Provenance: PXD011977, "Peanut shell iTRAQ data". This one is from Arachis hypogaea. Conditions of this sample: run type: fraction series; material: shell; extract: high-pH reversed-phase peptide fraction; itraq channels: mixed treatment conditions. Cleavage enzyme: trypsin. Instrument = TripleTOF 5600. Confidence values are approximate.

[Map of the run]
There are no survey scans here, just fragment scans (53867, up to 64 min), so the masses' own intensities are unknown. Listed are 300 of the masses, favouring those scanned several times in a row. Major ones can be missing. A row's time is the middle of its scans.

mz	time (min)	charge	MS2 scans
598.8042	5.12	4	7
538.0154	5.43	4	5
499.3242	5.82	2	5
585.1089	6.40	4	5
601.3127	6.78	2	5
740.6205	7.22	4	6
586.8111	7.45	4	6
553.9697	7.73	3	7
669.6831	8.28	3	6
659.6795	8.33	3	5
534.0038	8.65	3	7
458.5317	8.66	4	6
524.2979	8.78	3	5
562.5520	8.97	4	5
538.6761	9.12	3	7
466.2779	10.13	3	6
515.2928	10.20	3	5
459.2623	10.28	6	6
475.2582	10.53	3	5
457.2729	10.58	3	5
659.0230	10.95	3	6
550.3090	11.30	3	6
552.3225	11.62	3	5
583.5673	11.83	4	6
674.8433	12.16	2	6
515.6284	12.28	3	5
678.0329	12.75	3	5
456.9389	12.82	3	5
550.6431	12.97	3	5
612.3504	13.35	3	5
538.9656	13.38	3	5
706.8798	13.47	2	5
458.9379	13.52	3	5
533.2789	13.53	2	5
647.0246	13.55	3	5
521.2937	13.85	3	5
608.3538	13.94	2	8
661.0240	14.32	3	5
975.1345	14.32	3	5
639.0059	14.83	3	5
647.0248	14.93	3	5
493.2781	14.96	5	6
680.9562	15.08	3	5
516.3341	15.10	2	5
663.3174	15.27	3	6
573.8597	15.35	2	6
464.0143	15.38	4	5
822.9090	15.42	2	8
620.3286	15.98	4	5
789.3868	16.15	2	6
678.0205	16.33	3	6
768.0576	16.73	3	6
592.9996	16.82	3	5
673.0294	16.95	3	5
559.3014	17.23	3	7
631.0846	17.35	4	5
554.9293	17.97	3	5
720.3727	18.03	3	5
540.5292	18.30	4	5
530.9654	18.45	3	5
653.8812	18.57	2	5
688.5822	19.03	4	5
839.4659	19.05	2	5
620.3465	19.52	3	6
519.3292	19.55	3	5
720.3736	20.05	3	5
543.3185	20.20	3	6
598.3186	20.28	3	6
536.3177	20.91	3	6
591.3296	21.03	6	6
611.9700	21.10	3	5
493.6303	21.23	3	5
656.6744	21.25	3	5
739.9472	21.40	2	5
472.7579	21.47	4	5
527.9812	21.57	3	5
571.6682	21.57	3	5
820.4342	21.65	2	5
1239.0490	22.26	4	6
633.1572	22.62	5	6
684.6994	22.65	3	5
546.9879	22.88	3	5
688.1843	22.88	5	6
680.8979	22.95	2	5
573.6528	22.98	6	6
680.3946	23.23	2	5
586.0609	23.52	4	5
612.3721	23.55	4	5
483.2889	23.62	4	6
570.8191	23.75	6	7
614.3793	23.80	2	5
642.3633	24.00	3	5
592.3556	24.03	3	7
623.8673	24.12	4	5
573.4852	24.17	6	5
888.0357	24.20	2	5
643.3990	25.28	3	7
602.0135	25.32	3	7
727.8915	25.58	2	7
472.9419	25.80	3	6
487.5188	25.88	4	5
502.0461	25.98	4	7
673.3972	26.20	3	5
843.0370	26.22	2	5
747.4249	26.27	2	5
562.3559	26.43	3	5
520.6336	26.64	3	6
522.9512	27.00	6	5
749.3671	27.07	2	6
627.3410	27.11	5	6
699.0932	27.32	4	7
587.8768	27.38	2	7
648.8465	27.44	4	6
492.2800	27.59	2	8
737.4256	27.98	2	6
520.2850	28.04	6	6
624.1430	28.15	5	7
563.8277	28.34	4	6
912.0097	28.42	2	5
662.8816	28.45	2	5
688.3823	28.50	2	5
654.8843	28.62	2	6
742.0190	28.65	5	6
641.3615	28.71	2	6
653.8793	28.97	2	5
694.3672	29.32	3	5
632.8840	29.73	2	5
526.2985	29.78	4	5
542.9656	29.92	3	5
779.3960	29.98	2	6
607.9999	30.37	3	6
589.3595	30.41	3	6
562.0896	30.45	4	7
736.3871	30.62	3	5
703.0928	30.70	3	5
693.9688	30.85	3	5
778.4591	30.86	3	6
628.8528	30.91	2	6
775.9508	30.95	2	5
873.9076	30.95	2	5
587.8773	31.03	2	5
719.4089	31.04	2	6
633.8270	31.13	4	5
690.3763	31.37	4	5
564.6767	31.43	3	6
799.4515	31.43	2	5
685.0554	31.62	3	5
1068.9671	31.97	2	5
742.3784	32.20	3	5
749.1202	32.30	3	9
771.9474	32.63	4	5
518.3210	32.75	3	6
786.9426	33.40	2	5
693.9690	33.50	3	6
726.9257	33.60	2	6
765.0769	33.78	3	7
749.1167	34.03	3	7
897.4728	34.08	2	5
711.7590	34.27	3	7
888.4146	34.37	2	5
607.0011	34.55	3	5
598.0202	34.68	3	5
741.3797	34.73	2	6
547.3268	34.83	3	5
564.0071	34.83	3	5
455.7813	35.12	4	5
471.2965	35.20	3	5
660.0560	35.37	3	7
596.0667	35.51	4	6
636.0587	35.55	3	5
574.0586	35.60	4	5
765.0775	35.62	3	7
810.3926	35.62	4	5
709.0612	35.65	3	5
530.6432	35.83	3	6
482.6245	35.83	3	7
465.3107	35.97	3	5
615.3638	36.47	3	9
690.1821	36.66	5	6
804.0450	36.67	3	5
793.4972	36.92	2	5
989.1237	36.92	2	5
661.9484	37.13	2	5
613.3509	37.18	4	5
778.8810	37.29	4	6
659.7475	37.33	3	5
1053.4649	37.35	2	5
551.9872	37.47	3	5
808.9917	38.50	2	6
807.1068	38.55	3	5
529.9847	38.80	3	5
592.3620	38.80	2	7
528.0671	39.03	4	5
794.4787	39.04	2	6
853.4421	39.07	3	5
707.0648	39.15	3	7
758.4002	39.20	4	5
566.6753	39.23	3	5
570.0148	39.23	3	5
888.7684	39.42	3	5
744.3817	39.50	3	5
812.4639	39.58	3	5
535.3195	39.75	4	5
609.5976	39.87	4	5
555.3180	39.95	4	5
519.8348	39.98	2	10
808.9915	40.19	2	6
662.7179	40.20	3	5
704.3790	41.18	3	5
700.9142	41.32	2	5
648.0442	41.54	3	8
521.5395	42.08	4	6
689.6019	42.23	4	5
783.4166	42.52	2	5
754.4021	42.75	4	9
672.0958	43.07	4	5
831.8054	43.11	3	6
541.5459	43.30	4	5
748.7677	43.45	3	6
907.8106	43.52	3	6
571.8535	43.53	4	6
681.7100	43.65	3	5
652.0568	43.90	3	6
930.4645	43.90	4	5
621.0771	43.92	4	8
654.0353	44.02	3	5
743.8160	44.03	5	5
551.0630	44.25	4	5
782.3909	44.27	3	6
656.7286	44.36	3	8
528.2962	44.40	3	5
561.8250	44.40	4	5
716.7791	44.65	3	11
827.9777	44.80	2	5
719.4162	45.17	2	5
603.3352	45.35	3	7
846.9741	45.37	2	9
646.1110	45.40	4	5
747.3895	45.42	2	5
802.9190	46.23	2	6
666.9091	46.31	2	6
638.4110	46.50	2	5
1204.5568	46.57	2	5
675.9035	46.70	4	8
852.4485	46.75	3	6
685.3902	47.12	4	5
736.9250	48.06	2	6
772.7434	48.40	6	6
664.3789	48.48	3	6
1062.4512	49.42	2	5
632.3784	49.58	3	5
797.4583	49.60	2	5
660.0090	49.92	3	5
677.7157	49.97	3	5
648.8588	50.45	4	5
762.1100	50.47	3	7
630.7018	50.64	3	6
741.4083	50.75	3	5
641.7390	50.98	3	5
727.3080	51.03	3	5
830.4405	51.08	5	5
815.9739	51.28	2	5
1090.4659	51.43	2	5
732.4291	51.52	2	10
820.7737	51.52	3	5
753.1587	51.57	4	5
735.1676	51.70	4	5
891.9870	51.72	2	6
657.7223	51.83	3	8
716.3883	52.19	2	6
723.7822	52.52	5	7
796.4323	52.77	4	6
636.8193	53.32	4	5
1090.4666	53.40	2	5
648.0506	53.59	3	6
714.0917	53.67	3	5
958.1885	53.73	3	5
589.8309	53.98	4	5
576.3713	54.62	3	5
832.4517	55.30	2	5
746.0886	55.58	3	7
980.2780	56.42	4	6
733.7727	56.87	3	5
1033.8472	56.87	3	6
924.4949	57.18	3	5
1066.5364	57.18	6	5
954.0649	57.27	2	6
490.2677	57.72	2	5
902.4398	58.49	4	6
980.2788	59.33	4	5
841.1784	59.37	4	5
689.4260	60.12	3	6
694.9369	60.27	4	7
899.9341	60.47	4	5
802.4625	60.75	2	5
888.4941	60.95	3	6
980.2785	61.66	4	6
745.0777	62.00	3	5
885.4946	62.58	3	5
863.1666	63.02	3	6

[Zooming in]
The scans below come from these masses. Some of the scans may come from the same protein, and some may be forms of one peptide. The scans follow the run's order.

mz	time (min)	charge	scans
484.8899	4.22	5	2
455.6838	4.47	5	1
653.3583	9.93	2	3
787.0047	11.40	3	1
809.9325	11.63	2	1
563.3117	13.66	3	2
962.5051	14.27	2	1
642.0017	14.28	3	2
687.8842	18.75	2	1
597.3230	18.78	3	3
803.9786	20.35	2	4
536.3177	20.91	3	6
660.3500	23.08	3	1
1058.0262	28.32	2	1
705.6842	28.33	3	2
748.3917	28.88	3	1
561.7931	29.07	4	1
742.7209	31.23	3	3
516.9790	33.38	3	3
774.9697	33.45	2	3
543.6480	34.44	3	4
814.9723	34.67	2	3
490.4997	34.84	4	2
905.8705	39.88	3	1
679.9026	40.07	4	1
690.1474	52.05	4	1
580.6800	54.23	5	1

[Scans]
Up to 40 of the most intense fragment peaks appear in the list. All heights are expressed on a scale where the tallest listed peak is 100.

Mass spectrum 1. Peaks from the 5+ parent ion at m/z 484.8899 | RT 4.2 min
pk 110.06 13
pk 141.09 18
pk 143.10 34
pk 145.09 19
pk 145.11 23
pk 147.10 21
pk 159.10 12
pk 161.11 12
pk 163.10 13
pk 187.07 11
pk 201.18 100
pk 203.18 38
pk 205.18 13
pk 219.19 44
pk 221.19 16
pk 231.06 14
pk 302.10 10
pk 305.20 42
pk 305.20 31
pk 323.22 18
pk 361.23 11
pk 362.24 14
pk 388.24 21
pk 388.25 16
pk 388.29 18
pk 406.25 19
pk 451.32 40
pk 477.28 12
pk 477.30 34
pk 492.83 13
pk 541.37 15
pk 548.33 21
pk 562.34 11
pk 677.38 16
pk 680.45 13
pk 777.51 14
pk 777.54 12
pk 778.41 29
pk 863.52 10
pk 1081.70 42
Top hit: [iTRAQ8plex]-TAADDEK[iTRAQ8plex]PTK[iTRAQ8plex]K[iTRAQ8plex]
Probability: 0.99
Fragment assignments: 1081.70 (y4); 451.32 (y1); 477.30 (b2); 548.33 (b3); 541.37 (y4(2+)); 492.83 (y3(2+))

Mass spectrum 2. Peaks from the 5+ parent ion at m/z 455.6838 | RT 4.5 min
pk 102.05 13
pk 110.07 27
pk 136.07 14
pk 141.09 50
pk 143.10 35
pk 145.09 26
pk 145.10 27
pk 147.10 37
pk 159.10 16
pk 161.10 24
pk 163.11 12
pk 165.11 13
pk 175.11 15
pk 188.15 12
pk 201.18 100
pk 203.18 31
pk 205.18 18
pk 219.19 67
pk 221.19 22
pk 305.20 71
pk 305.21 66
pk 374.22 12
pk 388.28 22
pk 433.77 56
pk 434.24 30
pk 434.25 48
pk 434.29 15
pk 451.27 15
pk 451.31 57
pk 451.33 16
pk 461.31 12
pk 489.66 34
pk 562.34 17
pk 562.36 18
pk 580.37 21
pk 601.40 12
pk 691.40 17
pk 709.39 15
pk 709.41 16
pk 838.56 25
Top hit: [iTRAQ8plex]-EK[iTRAQ8plex]PAK[iTRAQ8plex]VEEK[iTRAQ8plex]
Probability: 0.99
Fragment assignments: 451.31 (y1); 433.77 (b2(2+)); 434.25 (b1); 489.66 (b5(3+)); 838.56 (a2); 580.37 (y2); 562.34 (y2-H2O); 691.40 (y3-H2O); 709.41 (y3); 434.29 (y1-NH3); 601.40 (internal-K[iTRAQ8plex]PA)

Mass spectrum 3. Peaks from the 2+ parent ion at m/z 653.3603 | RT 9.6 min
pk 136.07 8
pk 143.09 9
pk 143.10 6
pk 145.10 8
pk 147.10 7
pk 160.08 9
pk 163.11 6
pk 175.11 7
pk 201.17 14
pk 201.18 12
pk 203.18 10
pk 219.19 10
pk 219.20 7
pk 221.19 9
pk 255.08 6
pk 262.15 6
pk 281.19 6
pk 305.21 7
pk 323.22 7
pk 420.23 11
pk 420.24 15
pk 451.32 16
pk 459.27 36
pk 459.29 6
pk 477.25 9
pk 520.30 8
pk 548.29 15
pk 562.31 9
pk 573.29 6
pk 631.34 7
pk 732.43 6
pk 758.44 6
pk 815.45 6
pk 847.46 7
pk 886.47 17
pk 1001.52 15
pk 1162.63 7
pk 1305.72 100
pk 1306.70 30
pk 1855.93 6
Top hit: [iTRAQ8plex]-DAALGN[Deamidated]GGLGR
Probability: 0.99
Fragment assignments: 1305.72 (precursor); 459.27 (y5); 886.47 (y10); 420.24 (b1); 562.31 (b3); 305.21 (whole tag); 847.46 (b6); 815.45 (y9); 732.43 (b5)

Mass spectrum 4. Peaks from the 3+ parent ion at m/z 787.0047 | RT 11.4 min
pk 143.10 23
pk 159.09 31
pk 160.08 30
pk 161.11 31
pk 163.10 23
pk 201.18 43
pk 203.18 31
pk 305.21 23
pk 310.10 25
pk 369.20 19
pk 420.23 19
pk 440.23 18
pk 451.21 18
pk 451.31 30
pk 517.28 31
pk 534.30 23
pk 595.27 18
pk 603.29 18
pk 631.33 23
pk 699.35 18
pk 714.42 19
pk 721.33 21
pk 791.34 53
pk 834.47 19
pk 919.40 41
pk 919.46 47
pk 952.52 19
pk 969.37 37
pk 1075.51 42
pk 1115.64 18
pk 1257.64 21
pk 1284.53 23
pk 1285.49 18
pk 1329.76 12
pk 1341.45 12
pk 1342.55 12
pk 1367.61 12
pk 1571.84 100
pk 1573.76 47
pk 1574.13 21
Top hit: [iTRAQ8plex]-DC[Carbamidomethyl]C[Carbamidomethyl]DGGWEGVQC[Carbamidomethyl]NPSTGR
Probability: 0.90
Fragment assignments: 791.34 (y7); 1075.51 (y10); 919.40 (y8); 969.37 (b6); 517.28 (y5); 159.09 (imm W); 631.33 (y6); 420.23 (b1)

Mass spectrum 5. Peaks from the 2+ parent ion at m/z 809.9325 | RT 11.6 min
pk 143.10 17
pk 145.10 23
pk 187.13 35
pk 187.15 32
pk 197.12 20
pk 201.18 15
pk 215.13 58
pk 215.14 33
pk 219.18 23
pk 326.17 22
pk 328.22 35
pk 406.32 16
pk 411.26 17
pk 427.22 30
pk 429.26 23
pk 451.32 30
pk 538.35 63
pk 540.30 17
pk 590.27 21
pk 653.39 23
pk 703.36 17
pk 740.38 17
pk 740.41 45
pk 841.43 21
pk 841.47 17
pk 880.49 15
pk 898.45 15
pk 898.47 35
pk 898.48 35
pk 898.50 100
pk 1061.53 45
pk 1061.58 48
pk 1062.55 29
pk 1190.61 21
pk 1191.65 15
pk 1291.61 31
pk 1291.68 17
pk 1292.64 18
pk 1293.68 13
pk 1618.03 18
Top hit: TIITEYGTSDSK[iTRAQ8plex]
Probability: 0.99
Fragment assignments: 538.35 (y2); 1061.53 (y7); 740.41 (y4); 898.48 (y6); 328.22 (b3); 215.14 (b2); 187.15 (a2); 1291.61 (y9); 451.32 (y1); 429.26 (b4); 411.26 (b4-H2O); 540.30 (b5-H2O); 703.36 (b6-H2O); 841.47 (y5); 880.49 (y6-H2O)

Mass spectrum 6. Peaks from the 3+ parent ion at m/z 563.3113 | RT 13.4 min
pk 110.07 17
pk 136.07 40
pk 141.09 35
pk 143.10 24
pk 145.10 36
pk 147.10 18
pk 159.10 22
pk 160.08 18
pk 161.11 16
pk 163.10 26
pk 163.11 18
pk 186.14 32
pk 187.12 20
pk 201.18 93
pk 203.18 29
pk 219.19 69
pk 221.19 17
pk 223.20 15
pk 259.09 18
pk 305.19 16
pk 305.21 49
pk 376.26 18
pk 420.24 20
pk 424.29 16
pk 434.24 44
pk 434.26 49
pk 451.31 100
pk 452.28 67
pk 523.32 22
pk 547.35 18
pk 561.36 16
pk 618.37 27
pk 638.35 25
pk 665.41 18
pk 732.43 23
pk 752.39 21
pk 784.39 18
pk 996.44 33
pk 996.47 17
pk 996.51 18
Top hit: [iTRAQ8plex]-FADNEDLQK[iTRAQ8plex]
Probability: 0.99
Fragment assignments: 451.31 (y1); 452.28 (b1); 638.35 (b3); 523.32 (b2); 752.39 (b4); 996.47 (b6); 424.29 (a1)

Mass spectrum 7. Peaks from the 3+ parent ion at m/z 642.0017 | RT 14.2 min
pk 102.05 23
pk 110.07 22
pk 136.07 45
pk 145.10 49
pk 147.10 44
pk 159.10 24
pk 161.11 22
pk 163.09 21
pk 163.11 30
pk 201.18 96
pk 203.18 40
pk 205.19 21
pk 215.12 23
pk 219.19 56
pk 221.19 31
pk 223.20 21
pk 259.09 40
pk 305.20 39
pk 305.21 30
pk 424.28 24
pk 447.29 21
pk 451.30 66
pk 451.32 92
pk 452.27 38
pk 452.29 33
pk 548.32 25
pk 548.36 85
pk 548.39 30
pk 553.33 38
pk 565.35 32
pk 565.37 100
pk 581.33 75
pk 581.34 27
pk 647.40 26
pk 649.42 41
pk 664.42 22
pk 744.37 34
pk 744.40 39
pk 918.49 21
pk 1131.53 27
Top hit: [iTRAQ8plex]-FEYTNDGEVNK[iTRAQ8plex]
Probability: 0.99
Fragment assignments: 565.37 (y2); 451.32 (y1); 581.33 (b2); 744.40 (b3); 553.33 (a2); 452.29 (b1); 305.21 (whole tag); 1131.53 (b7); 647.40 (y3-NH3); 424.28 (a1); 664.42 (y3)

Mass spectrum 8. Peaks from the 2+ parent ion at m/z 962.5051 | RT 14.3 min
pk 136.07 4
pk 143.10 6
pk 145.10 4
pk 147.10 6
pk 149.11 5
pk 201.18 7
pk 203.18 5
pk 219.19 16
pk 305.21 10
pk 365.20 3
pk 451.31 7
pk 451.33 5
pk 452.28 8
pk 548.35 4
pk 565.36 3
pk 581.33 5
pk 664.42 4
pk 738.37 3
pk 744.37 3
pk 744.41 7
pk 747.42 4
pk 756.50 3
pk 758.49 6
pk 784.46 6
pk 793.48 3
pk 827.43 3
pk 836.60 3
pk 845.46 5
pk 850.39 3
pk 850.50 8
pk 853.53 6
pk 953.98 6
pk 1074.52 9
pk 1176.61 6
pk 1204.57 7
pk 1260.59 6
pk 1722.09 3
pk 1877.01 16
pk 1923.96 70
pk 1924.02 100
Same neutral mass as scan 7, at another charge and at about the same time. Shared peaks include scan 7's b1, b2, y1, y2 and y3.
Top hit: [iTRAQ8plex]-FEYTNDGEVNK[iTRAQ8plex]
Probability: 0.90
Fragment assignments: 1074.52 (b6); 850.50 (y5); 452.28 (b1); 953.98 (precursor-NH3(2+)); 1260.59 (b8); 581.33 (b2); 451.33 (y1); 664.42 (y3); 793.48 (y4); 565.36 (y2); 827.43 (b4-H2O)

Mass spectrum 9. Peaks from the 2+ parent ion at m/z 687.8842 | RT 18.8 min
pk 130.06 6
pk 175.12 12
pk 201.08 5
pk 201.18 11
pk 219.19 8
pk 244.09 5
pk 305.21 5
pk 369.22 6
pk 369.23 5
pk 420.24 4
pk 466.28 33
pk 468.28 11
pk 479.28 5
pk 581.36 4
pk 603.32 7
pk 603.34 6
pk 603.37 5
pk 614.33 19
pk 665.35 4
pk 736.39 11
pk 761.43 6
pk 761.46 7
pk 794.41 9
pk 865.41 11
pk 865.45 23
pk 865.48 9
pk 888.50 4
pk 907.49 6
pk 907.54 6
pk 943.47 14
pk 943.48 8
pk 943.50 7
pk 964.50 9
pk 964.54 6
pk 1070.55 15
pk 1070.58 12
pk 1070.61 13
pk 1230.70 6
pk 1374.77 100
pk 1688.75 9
Top hit: [iTRAQ8plex]-YISYGALQR
Probability: 0.90
Fragment assignments: 175.12 (y1); 468.28 (b1); 794.41 (y7); 907.49 (y8); 581.36 (b2)
Probably co-isolated: [iTRAQ8plex]-SSWAEVVSGDQDQDPQDHPPPR, charge 4, m/z 688.58; its peaks: 603.34 (y5); 665.35 (b3); 736.39 (b4); 943.47 (y8); 964.50 (b6)

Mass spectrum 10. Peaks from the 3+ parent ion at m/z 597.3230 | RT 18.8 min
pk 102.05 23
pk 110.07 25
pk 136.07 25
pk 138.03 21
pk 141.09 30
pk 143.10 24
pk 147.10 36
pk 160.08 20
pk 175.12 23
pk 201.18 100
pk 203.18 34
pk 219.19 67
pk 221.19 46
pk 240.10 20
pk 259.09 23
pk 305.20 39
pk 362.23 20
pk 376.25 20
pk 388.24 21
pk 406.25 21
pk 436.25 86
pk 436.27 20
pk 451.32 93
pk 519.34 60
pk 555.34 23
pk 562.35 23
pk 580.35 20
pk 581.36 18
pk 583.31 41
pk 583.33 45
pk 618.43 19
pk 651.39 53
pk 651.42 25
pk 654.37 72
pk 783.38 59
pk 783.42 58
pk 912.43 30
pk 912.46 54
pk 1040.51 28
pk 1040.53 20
Top hit: [iTRAQ8plex]-MFAEEQVAEK[iTRAQ8plex]
Probability: 0.90
Fragment assignments: 451.32 (y1); 436.25 (b1); 654.37 (b3); 783.38 (b4); 651.39 (y3); 583.33 (b2); 912.43 (b5); 1040.51 (b6); 562.35 (y2-H2O); 580.35 (y2)

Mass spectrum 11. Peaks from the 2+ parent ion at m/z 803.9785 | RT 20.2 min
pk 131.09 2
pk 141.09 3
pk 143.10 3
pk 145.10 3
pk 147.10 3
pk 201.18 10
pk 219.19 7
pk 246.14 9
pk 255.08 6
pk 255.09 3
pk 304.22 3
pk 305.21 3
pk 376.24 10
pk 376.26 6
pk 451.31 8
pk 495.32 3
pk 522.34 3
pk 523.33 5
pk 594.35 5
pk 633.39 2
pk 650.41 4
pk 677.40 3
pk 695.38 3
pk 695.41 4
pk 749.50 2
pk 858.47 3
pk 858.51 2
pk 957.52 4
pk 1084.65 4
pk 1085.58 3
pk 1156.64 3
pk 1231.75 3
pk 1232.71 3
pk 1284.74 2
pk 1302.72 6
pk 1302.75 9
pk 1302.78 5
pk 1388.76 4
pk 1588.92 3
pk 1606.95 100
Top hit: [iTRAQ8plex]-AFATYVQAK[iTRAQ8plex]
Probability: 0.99
Fragment assignments: 1606.95 (precursor); 451.31 (y1); 376.26 (b1); 594.35 (b3); 523.33 (b2); 695.41 (b4); 1084.65 (y7); 957.52 (b6); 650.41 (y3); 858.47 (b5); 1085.58 (b7); 495.32 (a2); 305.21 (whole tag); 677.40 (b4-H2O); 1156.64 (b8); 633.39 (y3-NH3); 749.50 (y4)

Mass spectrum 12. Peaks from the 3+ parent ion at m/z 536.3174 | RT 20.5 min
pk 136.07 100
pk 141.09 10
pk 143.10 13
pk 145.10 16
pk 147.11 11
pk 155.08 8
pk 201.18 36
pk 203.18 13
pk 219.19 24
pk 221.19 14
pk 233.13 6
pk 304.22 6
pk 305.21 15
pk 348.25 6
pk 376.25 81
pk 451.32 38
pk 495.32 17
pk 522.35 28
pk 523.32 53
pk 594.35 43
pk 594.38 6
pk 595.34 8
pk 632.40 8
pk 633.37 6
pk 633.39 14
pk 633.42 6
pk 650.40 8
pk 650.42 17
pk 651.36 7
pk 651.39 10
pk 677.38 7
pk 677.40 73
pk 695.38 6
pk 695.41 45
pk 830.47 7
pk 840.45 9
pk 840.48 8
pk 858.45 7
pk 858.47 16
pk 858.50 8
Same neutral mass as scan 11, at another charge and at about the same time. Recurring here: that scan's b1, b2, b3, b4, b5, y1 and y3.
Top hit: [iTRAQ8plex]-AFATYVQAK[iTRAQ8plex]
Probability: 0.99
Fragment assignments: 376.25 (b1); 677.40 (b4-H2O); 523.32 (b2); 695.41 (b4); 594.35 (b3); 451.32 (y1); 522.35 (y2); 495.32 (a2); 650.42 (y3); 858.47 (b5); 633.39 (y3-NH3); 840.45 (b5-H2O); 830.47 (a5); 348.25 (a1)

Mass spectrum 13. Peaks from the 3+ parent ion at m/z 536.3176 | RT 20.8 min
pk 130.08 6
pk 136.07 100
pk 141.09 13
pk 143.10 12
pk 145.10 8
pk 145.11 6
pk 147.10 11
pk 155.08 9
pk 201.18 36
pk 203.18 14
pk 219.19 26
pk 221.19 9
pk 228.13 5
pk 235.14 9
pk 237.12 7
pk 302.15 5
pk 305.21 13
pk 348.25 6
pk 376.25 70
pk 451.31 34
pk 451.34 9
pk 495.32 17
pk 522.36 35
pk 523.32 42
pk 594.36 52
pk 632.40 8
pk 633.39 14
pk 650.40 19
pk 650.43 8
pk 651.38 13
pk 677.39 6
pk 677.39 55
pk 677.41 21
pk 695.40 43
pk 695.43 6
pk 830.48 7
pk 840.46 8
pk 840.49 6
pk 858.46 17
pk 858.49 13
Same precursor as scan 12 and at about the same time. The peaks in common include that scan's b1, b2, b3, b4, b5, y1 and y2.
Top hit: [iTRAQ8plex]-AFATYVQAK[iTRAQ8plex]
Probability: 0.99
Fragment assignments: 376.25 (b1); 677.39 (b4-H2O); 594.36 (b3); 695.40 (b4); 523.32 (b2); 522.36 (y2); 451.31 (y1); 650.40 (y3); 858.46 (b5); 495.32 (a2); 633.39 (y3-NH3); 632.40 (y3-H2O); 840.46 (b5-H2O); 348.25 (a1); 228.13 (internal-VQ)

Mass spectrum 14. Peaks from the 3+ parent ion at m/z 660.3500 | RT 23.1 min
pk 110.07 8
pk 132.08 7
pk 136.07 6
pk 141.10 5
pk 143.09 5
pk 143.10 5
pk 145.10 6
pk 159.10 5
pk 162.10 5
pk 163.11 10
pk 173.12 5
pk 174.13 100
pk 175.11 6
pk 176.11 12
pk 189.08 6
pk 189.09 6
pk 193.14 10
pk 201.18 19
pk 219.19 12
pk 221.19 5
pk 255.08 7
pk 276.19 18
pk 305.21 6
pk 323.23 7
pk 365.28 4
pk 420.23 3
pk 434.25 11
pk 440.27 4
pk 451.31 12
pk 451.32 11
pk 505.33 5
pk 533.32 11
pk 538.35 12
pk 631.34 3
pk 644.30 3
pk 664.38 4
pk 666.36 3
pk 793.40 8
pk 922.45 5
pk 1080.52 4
Top hit: [iTRAQ8plex]-EVMEETGFDVSK[iTRAQ8plex]
Probability: 0.99
Fragment assignments: 538.35 (y2); 434.25 (b1); 533.32 (b2); 451.32 (y1); 793.40 (b4); 305.21 (whole tag); 922.45 (b5); 505.33 (a2); 1080.52 (b7); 664.38 (b3)

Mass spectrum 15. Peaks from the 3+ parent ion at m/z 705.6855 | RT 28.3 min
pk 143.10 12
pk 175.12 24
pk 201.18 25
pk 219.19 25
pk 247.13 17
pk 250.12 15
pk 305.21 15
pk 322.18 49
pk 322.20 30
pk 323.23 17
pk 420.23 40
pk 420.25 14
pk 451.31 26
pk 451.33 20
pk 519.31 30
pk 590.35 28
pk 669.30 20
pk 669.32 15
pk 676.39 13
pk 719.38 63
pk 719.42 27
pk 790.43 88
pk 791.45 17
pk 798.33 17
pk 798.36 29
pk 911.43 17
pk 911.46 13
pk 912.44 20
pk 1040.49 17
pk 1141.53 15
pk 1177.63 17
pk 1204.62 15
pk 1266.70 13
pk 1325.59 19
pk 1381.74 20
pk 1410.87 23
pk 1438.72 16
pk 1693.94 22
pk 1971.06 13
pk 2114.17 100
Top hit: [iTRAQ8plex]-DVAEAPSTEIEMTDFR
Probability: 0.99
Fragment assignments: 790.43 (b5); 719.38 (b4); 322.18 (y2); 420.23 (b1); 519.31 (b2); 590.35 (b3); 669.30 (y5); 1325.59 (y11); 911.43 (y7); 1040.49 (y8); 305.21 (whole tag); 1141.53 (y9); 1204.62 (b9)

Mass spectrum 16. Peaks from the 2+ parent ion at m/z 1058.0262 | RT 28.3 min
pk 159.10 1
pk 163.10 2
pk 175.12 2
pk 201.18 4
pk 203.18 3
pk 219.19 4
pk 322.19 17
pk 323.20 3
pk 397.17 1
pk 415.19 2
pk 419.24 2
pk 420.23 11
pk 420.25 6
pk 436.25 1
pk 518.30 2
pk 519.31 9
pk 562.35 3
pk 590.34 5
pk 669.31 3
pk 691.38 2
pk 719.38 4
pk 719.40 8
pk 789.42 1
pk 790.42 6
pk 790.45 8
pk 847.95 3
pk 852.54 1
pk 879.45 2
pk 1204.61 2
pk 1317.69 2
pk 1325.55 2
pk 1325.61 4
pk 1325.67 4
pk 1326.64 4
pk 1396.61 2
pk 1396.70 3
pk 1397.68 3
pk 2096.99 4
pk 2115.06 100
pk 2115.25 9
Same neutral mass as scan 15, at another charge and at about the same time. Recurring here: scan 15's b2, b3, b4, b5, b9, y2, y5 and y11.
Top hit: [iTRAQ8plex]-DVAEAPSTEIEMTDFR
Probability: 0.99
Fragment assignments: 322.19 (y2); 519.31 (b2); 790.42 (b5); 590.34 (b3); 1325.61 (y11); 719.38 (b4); 669.31 (y5); 562.35 (a3); 1204.61 (b9); 1317.69 (b10); 175.12 (y1)

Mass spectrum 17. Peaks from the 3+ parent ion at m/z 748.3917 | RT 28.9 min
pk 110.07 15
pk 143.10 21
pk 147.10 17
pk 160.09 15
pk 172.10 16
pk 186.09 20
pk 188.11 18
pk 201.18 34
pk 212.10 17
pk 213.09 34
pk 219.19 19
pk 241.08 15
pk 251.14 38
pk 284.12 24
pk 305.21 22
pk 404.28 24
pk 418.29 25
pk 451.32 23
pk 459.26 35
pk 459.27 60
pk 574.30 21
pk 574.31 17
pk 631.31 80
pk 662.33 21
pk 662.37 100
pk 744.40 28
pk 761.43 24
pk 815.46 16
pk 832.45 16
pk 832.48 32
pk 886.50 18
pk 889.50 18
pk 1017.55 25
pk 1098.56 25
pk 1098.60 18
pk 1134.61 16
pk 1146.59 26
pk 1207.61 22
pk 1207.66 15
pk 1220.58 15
Top hit: [iTRAQ8plex]-LEDVAGQEPDAALGNGGLGR
Probability: 0.90
Fragment assignments: 662.37 (b3); 459.27 (y5); 832.48 (b5); 1146.59 (b8); 1017.55 (b7); 418.29 (b1); 761.43 (b4); 305.21 (whole tag); 889.50 (b6)

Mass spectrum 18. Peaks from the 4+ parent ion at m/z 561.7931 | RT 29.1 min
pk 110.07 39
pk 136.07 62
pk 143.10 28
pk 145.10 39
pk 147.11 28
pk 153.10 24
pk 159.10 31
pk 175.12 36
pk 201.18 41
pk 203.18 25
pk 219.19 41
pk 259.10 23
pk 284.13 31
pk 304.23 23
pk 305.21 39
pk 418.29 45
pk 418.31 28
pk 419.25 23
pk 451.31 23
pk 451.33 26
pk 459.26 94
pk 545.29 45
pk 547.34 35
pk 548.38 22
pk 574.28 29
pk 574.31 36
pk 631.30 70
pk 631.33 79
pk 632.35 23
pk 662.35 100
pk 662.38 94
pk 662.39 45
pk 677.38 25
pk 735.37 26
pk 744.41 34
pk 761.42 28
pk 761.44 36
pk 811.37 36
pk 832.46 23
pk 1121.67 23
Against scan 17, the neutral mass is about 0.99 Da heavier. The peaks in common include scan 17's b3, b4, b5 and y5.
Top hit: [iTRAQ8plex]-LEDVAGQEPDAALGN[Deamidated]GGLGR
Probability: 0.90
Fragment assignments: 662.38 (b3); 459.26 (y5); 631.33 (y7); 574.31 (y6); 175.12 (y1); 761.44 (b4); 547.34 (b2); 744.41 (y8); 418.31 (b1); 832.46 (b5)

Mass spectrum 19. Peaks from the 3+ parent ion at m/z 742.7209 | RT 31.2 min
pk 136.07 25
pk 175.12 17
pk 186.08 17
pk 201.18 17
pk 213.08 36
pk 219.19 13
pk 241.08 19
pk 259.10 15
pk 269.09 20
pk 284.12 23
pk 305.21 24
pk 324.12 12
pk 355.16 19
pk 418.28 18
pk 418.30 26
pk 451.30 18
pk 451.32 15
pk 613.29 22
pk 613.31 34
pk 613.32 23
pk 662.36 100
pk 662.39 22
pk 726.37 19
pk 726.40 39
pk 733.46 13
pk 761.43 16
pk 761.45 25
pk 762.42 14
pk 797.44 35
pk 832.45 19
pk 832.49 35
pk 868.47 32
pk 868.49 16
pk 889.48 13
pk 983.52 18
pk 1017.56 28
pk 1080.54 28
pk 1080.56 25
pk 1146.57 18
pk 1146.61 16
Against scan 17, this peptide measures about 17.01 Da lighter. Shared peaks include that scan's b1, b3, b4, b5, b6, b7 and b8.
Top hit: [iTRAQ8plex]-LEDVAGQEPDAALGN[Ammonia-loss]GGLGR
Probability: 0.65
Fragment assignments: 662.36 (b3); 726.40 (y8); 832.49 (b5); 797.44 (y9); 613.31 (y7); 868.47 (y10); 1080.54 (y12); 1017.56 (b7); 418.30 (b1); 284.12 (internal-PDA); 269.09 (internal-GN[Ammonia-loss]GG); 175.12 (y1); 761.43 (b4); 1146.61 (b8); 889.48 (b6)

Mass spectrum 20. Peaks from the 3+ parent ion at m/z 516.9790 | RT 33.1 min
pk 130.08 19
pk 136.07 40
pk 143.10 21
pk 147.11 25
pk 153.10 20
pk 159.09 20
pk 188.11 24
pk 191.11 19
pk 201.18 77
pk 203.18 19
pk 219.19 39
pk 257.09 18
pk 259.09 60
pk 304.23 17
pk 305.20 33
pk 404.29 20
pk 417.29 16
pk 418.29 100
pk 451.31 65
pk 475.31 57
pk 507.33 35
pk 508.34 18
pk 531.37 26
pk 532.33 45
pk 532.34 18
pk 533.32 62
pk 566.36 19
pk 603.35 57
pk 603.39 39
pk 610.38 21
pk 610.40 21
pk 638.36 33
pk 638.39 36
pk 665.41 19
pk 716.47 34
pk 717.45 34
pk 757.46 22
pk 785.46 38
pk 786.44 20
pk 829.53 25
Top hit: [iTRAQ8plex]-LGYFVVDK[iTRAQ8plex]
Probability: 0.99
Fragment assignments: 418.29 (b1); 451.31 (y1); 475.31 (b2); 136.07 (imm Y); 610.38 (a3); 665.41 (y3)

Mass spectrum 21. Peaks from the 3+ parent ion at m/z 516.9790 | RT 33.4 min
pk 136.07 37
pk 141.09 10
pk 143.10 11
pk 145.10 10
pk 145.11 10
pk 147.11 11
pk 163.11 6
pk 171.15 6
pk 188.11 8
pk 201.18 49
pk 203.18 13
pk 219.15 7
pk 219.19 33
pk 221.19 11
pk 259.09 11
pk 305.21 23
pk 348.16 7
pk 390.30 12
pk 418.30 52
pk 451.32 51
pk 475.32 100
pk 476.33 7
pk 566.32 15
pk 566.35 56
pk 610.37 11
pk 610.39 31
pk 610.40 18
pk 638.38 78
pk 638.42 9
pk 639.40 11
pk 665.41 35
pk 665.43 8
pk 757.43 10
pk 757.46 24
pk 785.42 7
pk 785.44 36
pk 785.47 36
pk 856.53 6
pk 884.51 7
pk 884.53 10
Same precursor as scan 20 and at about the same time. Shared peaks include that scan's b1, b2, y1 and y3.
Top hit: [iTRAQ8plex]-LGYFVVDK[iTRAQ8plex]
Probability: 0.99
Fragment assignments: 475.32 (b2); 638.38 (b3); 566.35 (y2); 418.30 (b1); 451.32 (y1); 136.07 (imm Y); 785.44 (b4); 665.41 (y3); 610.39 (a3); 566.32 (y7(2+)); 390.30 (a1); 884.51 (b5)

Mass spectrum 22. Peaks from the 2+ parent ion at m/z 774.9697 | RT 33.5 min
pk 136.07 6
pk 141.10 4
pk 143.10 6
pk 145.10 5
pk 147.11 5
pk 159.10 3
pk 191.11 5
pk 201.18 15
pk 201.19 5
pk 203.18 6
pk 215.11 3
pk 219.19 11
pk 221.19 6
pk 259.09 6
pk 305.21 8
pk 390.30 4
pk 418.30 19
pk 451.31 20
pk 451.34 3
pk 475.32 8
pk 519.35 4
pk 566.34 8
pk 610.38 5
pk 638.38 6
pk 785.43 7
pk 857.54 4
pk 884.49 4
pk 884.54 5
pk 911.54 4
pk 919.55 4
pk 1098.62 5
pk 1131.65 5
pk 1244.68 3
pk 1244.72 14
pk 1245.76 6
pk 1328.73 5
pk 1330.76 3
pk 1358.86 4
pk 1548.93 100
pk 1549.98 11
Same neutral mass as scan 20, at another charge and at about the same time. The peaks in common include scan 20's b1, b2 and y1.
Top hit: [iTRAQ8plex]-LGYFVVDK[iTRAQ8plex]
Probability: 0.99
Fragment assignments: 1548.93 (precursor); 451.31 (y1); 418.30 (b1); 475.32 (b2); 566.34 (y2); 785.43 (b4); 638.38 (b3); 136.07 (imm Y); 1131.65 (y7); 1098.62 (b7); 610.38 (a3); 911.54 (y5); 390.30 (a1)

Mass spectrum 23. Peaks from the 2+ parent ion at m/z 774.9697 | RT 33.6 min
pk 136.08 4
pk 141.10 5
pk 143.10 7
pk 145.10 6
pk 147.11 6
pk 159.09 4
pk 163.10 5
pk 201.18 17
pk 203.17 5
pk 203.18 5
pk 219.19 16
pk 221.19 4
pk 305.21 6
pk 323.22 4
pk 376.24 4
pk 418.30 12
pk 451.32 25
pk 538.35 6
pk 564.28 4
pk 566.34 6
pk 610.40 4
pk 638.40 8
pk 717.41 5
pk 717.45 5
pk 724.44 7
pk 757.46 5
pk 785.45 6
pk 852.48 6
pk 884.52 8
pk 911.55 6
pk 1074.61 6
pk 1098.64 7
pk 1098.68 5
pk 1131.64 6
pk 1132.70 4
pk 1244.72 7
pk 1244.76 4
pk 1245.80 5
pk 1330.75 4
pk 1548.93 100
Same precursor as scan 22 and at about the same time. Shared peaks include that scan's b1, b4, y1, y2, y5 and y7.
Top hit: [iTRAQ8plex]-LGYFVVDK[iTRAQ8plex]
Probability: 0.99
Fragment assignments: 1548.93 (precursor); 451.32 (y1); 418.30 (b1); 884.52 (b5); 1131.64 (y7); 785.45 (b4); 566.34 (y2); 911.55 (y5); 1074.61 (y6); 757.46 (a4); 136.08 (imm Y)

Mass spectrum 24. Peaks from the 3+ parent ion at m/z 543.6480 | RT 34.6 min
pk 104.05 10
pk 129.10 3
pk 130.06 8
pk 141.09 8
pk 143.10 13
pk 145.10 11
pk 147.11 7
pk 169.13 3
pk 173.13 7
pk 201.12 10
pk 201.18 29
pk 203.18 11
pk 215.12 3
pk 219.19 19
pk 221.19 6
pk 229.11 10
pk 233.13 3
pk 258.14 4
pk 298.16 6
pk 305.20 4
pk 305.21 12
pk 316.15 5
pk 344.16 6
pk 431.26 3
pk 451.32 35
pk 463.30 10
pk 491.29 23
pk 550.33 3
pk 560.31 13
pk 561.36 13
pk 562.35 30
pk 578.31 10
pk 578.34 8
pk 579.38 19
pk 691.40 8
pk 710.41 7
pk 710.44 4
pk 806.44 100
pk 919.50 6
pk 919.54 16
Top hit: [iTRAQ8plex]-WSLDLMQK[iTRAQ8plex]
Probability: 0.99
Fragment assignments: 806.44 (b4); 451.32 (y1); 562.35 (y2-NH3); 491.29 (b1); 579.38 (y2); 919.54 (b5); 560.31 (b2-H2O); 305.21 (whole tag); 578.31 (b2); 463.30 (a1); 691.40 (b3); 710.41 (y3); 316.15 (internal-SLD); 550.33 (a2)

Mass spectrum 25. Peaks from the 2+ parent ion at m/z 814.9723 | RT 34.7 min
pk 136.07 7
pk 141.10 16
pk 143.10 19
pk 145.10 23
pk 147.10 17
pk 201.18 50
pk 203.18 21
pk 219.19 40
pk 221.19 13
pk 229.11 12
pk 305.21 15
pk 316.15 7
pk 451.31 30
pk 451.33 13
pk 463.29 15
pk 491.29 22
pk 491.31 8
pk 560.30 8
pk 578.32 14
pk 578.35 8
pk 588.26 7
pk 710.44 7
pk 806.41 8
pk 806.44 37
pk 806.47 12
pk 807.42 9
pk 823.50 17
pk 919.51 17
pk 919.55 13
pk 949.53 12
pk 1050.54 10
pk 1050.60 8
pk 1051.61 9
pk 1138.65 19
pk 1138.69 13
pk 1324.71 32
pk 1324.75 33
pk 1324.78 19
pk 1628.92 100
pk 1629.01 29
Same neutral mass as scan 24, in a different charge state and at about the same time. Shared peaks include that scan's b1, b2 and b4.
Top hit: [iTRAQ8plex]-WSLDLMQK[iTRAQ8plex]
Probability: 0.99
Fragment assignments: 1628.92 (precursor); 806.44 (b4); 491.29 (b1); 1138.65 (y7); 823.50 (y4); 919.51 (b5); 305.21 (whole tag); 463.29 (a1); 578.32 (b2); 806.47 (y4-NH3); 1050.54 (b6); 1051.61 (y6); 560.30 (b2-H2O); 316.15 (internal-SLD)

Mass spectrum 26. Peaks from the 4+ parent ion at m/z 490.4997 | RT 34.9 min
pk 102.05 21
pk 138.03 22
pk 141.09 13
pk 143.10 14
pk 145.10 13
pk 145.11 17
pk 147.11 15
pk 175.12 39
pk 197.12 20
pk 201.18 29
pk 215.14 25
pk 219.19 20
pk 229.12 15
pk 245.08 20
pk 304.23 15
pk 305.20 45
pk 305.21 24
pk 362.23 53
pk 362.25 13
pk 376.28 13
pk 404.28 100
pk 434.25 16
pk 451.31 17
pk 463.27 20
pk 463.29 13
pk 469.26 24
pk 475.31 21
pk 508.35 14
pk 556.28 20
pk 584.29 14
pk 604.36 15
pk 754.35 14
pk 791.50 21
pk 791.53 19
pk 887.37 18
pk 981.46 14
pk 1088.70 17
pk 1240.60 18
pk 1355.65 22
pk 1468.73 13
Top hit: [iTRAQ8plex]-GELDELEREDFFR
Probability: 0.99
Fragment assignments: 362.23 (b1); 175.12 (y1); 469.26 (y3); 305.21 (whole tag); 1355.65 (y10); 556.28 (y8(2+)); 1240.60 (y9); 604.36 (b3); 981.46 (y7-NH3); 584.29 (y4); 463.29 (a2); 1468.73 (y11)

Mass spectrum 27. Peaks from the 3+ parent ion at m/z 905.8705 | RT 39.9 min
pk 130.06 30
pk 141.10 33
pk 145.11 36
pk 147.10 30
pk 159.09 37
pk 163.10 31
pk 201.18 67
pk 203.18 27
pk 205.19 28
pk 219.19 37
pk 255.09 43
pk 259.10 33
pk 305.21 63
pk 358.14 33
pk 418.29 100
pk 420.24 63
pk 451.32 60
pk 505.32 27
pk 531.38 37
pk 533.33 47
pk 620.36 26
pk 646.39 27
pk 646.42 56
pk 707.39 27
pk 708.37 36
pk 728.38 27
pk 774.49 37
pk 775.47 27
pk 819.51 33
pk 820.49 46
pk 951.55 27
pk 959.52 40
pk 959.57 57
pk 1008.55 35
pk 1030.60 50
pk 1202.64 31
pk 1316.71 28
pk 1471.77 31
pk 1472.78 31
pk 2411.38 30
Top hit: [iTRAQ8plex]-DLSSMLTLAVEK[iTRAQ8plex]PEAAK[iTRAQ8plex]
Probability: 0.80
Fragment assignments: 420.24 (b1); 451.32 (y1); 533.33 (b2); 819.51 (y5); 707.39 (b4); 620.36 (b3)

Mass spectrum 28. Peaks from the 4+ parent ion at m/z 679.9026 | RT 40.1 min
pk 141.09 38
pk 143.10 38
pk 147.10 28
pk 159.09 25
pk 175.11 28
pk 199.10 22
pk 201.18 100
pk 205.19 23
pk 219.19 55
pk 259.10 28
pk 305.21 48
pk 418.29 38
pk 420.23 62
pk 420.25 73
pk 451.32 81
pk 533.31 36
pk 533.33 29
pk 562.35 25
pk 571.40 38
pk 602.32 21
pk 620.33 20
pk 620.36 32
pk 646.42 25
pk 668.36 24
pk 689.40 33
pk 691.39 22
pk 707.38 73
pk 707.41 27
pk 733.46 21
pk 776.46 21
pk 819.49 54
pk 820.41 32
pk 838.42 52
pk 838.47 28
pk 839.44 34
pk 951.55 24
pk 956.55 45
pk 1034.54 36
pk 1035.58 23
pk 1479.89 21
Top hit: [iTRAQ8plex]-DLSSMLTLAVEK[iTRAQ8plex]PEAAK[iTRAQ8plex] as its M+1 isotope
Probability: 0.99
Fragment assignments: 451.32 (y1); 420.25 (b1); 707.38 (b4); 819.49 (y5); 838.42 (b5); 1034.54 (b7-H2O); 620.36 (b3); 820.41 (b5-H2O); 533.33 (b2); 1479.89 (y8)

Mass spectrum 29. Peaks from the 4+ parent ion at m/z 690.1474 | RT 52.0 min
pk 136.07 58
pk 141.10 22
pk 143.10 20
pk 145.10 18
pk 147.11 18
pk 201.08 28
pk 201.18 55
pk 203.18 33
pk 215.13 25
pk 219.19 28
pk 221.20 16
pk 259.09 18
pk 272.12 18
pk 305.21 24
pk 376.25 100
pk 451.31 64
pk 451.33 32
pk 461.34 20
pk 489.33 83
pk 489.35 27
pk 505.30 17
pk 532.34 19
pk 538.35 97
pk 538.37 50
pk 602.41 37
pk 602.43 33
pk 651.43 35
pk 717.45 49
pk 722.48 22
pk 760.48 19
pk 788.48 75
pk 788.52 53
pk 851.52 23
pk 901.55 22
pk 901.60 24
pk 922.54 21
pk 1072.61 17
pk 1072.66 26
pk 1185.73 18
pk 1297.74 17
Top hit: [iTRAQ8plex]-ALLN[Deamidated]AIGNLELTGSYAEALSK[iTRAQ8plex]
Probability: 0.99
Fragment assignments: 376.25 (b1); 538.35 (y2); 489.33 (b2); 788.48 (b5); 451.31 (y1); 136.07 (imm Y); 717.45 (b4); 602.41 (b3); 651.43 (y3); 201.08 (internal-AE); 851.52 (y5); 722.48 (y4); 901.55 (b6); 922.54 (y6); 461.34 (a2); 272.12 (internal-AEA); 1185.73 (b9); 1297.74 (b10-NH3)

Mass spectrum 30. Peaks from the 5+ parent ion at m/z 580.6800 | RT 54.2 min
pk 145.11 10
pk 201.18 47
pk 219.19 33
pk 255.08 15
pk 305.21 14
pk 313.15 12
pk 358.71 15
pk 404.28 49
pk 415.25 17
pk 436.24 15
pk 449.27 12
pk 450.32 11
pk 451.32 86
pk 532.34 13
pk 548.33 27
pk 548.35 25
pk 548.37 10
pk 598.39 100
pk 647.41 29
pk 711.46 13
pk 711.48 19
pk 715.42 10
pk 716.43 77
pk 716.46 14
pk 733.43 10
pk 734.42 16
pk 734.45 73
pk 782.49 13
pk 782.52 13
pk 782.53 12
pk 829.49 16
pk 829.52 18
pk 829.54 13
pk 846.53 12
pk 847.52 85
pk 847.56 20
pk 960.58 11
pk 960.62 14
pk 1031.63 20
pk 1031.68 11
Top hit: [iTRAQ8plex]-SGVFGPYNYDELMGSLEGNEGFGR
Probability: 0.60
Alternative assignments: [iTRAQ8plex]-MARDC[Carbamidomethyl]VNGSGGGDGGGANSGGYFK[iTRAQ8plex] 0.10
Different peptides fit this precursor.
Fragment assignments for the leading candidate: 548.33 (b3); 734.42 (b5-H2O); 436.24 (y4); 305.21 (whole tag); 449.27 (b2)

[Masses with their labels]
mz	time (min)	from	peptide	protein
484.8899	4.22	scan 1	[iTRAQ8plex]-TAADDEK[iTRAQ8plex]PTK[iTRAQ8plex]K[iTRAQ8plex]	glutamine--tRNA ligase (A0A444XUY1)
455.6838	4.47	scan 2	[iTRAQ8plex]-EK[iTRAQ8plex]PAK[iTRAQ8plex]VEEK[iTRAQ8plex]	glutamine--tRNA ligase (A0A444XUY1)
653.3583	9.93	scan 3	[iTRAQ8plex]-DAALGN[Deamidated]GGLGR	Alpha-1,4 glucan phosphorylase (A0A445B2U3)
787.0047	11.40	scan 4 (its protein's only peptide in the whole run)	[iTRAQ8plex]-DC[Carbamidomethyl]C[Carbamidomethyl]DGGWEGVQC[Carbamidomethyl]NPSTGR	Leucine-rich repeat-containing N-terminal plant-type domain-containing protein (A0A445BDY6) (rests on one peptide)
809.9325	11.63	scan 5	TIITEYGTSDSK[iTRAQ8plex]	Alpha-1,4 glucan phosphorylase (A0A445B2U3)
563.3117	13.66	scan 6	[iTRAQ8plex]-FADNEDLQK[iTRAQ8plex]	Alpha-1,4 glucan phosphorylase (A0A445B2U3)
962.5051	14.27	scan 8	[iTRAQ8plex]-FEYTNDGEVNK[iTRAQ8plex]	V-type proton ATPase subunit D (A0A444XBS7)
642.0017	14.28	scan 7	[iTRAQ8plex]-FEYTNDGEVNK[iTRAQ8plex]	V-type proton ATPase subunit D (A0A444XBS7)
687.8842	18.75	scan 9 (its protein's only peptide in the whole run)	[iTRAQ8plex]-YISYGALQR	Rapid alkalinization factor (A0A445CNG2) (rests on one peptide)
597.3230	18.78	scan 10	[iTRAQ8plex]-MFAEEQVAEK[iTRAQ8plex]	V-type proton ATPase subunit D (A0A444XBS7)
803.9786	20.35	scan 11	[iTRAQ8plex]-AFATYVQAK[iTRAQ8plex]	Alpha-1,4 glucan phosphorylase (A0A445B2U3)
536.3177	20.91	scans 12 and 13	[iTRAQ8plex]-AFATYVQAK[iTRAQ8plex]	Alpha-1,4 glucan phosphorylase (A0A445B2U3)
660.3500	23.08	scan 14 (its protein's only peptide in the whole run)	[iTRAQ8plex]-EVMEETGFDVSK[iTRAQ8plex]	Nudix hydrolase domain-containing protein (A0A444XC46) (rests on one peptide)
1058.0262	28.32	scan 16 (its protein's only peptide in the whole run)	[iTRAQ8plex]-DVAEAPSTEIEMTDFR	phospholipid:diacylglycerol acyltransferase (A0A444XGI9) (rests on one peptide)
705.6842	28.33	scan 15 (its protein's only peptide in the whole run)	[iTRAQ8plex]-DVAEAPSTEIEMTDFR	phospholipid:diacylglycerol acyltransferase (A0A444XGI9) (rests on one peptide)
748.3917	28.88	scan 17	[iTRAQ8plex]-LEDVAGQEPDAALGNGGLGR	Alpha-1,4 glucan phosphorylase (A0A445B2U3)
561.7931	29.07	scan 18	[iTRAQ8plex]-LEDVAGQEPDAALGN[Deamidated]GGLGR	Alpha-1,4 glucan phosphorylase (A0A445B2U3)
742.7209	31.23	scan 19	[iTRAQ8plex]-LEDVAGQEPDAALGN[Ammonia-loss]GGLGR (uncertain)	Alpha-1,4 glucan phosphorylase (A0A445B2U3), if the peptide is right
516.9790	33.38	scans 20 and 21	[iTRAQ8plex]-LGYFVVDK[iTRAQ8plex]	glutamine--tRNA ligase (A0A444XUY1)
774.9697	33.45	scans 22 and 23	[iTRAQ8plex]-LGYFVVDK[iTRAQ8plex]	glutamine--tRNA ligase (A0A444XUY1)
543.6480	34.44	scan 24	[iTRAQ8plex]-WSLDLMQK[iTRAQ8plex]	Alpha-1,4 glucan phosphorylase (A0A445B2U3)
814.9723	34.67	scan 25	[iTRAQ8plex]-WSLDLMQK[iTRAQ8plex]	Alpha-1,4 glucan phosphorylase (A0A445B2U3)
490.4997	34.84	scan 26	[iTRAQ8plex]-GELDELEREDFFR	V-type proton ATPase subunit D (A0A444XBS7)
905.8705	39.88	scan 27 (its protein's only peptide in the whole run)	[iTRAQ8plex]-DLSSMLTLAVEK[iTRAQ8plex]PEAAK[iTRAQ8plex] (uncertain)	NAD-dependent epimerase/dehydratase domain-containing protein (A0A445AE11), if the peptide is right (rests on one peptide)
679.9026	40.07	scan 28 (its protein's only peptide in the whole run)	[iTRAQ8plex]-DLSSMLTLAVEK[iTRAQ8plex]PEAAK[iTRAQ8plex] as its M+1 isotope	NAD-dependent epimerase/dehydratase domain-containing protein (A0A445AE11) (rests on one peptide)
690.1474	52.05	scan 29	[iTRAQ8plex]-ALLN[Deamidated]AIGNLELTGSYAEALSK[iTRAQ8plex]	Alpha-1,4 glucan phosphorylase (A0A445B2U3)
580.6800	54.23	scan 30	[iTRAQ8plex]-SGVFGPYNYDELMGSLEGNEGFGR (uncertain)	Alpha-1,4 glucan phosphorylase (A0A445B2U3), if the peptide is right

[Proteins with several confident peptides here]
- Scans 1, 2, 20, 21, 22 and 23: 3 peptides of glutamine--tRNA ligase (Ahy_B09g099860, A0A444XUY1). These scans cover residues 188-198, 201-209 and 763-770 of its 794 residues.
- Scans 3, 5, 6, 11, 12, 13, 17, 18, 24, 25 and 29: 7 peptides of Alpha-1,4 glucan phosphorylase (Ahy_A10g047551, A0A445B2U3). These scans cover residues 173-193, 198-217, 463-470, 489-500, 667-675 and 756-764 of its 981 residues. Scans 19 and 30 may belong here too.
- Scans 7, 8, 10 and 26: 3 peptides of V-type proton ATPase subunit D (Ahy_B09g094632, A0A444XBS7). These scans cover residues 111-121, 192-204 and 225-234 of its 262 residues.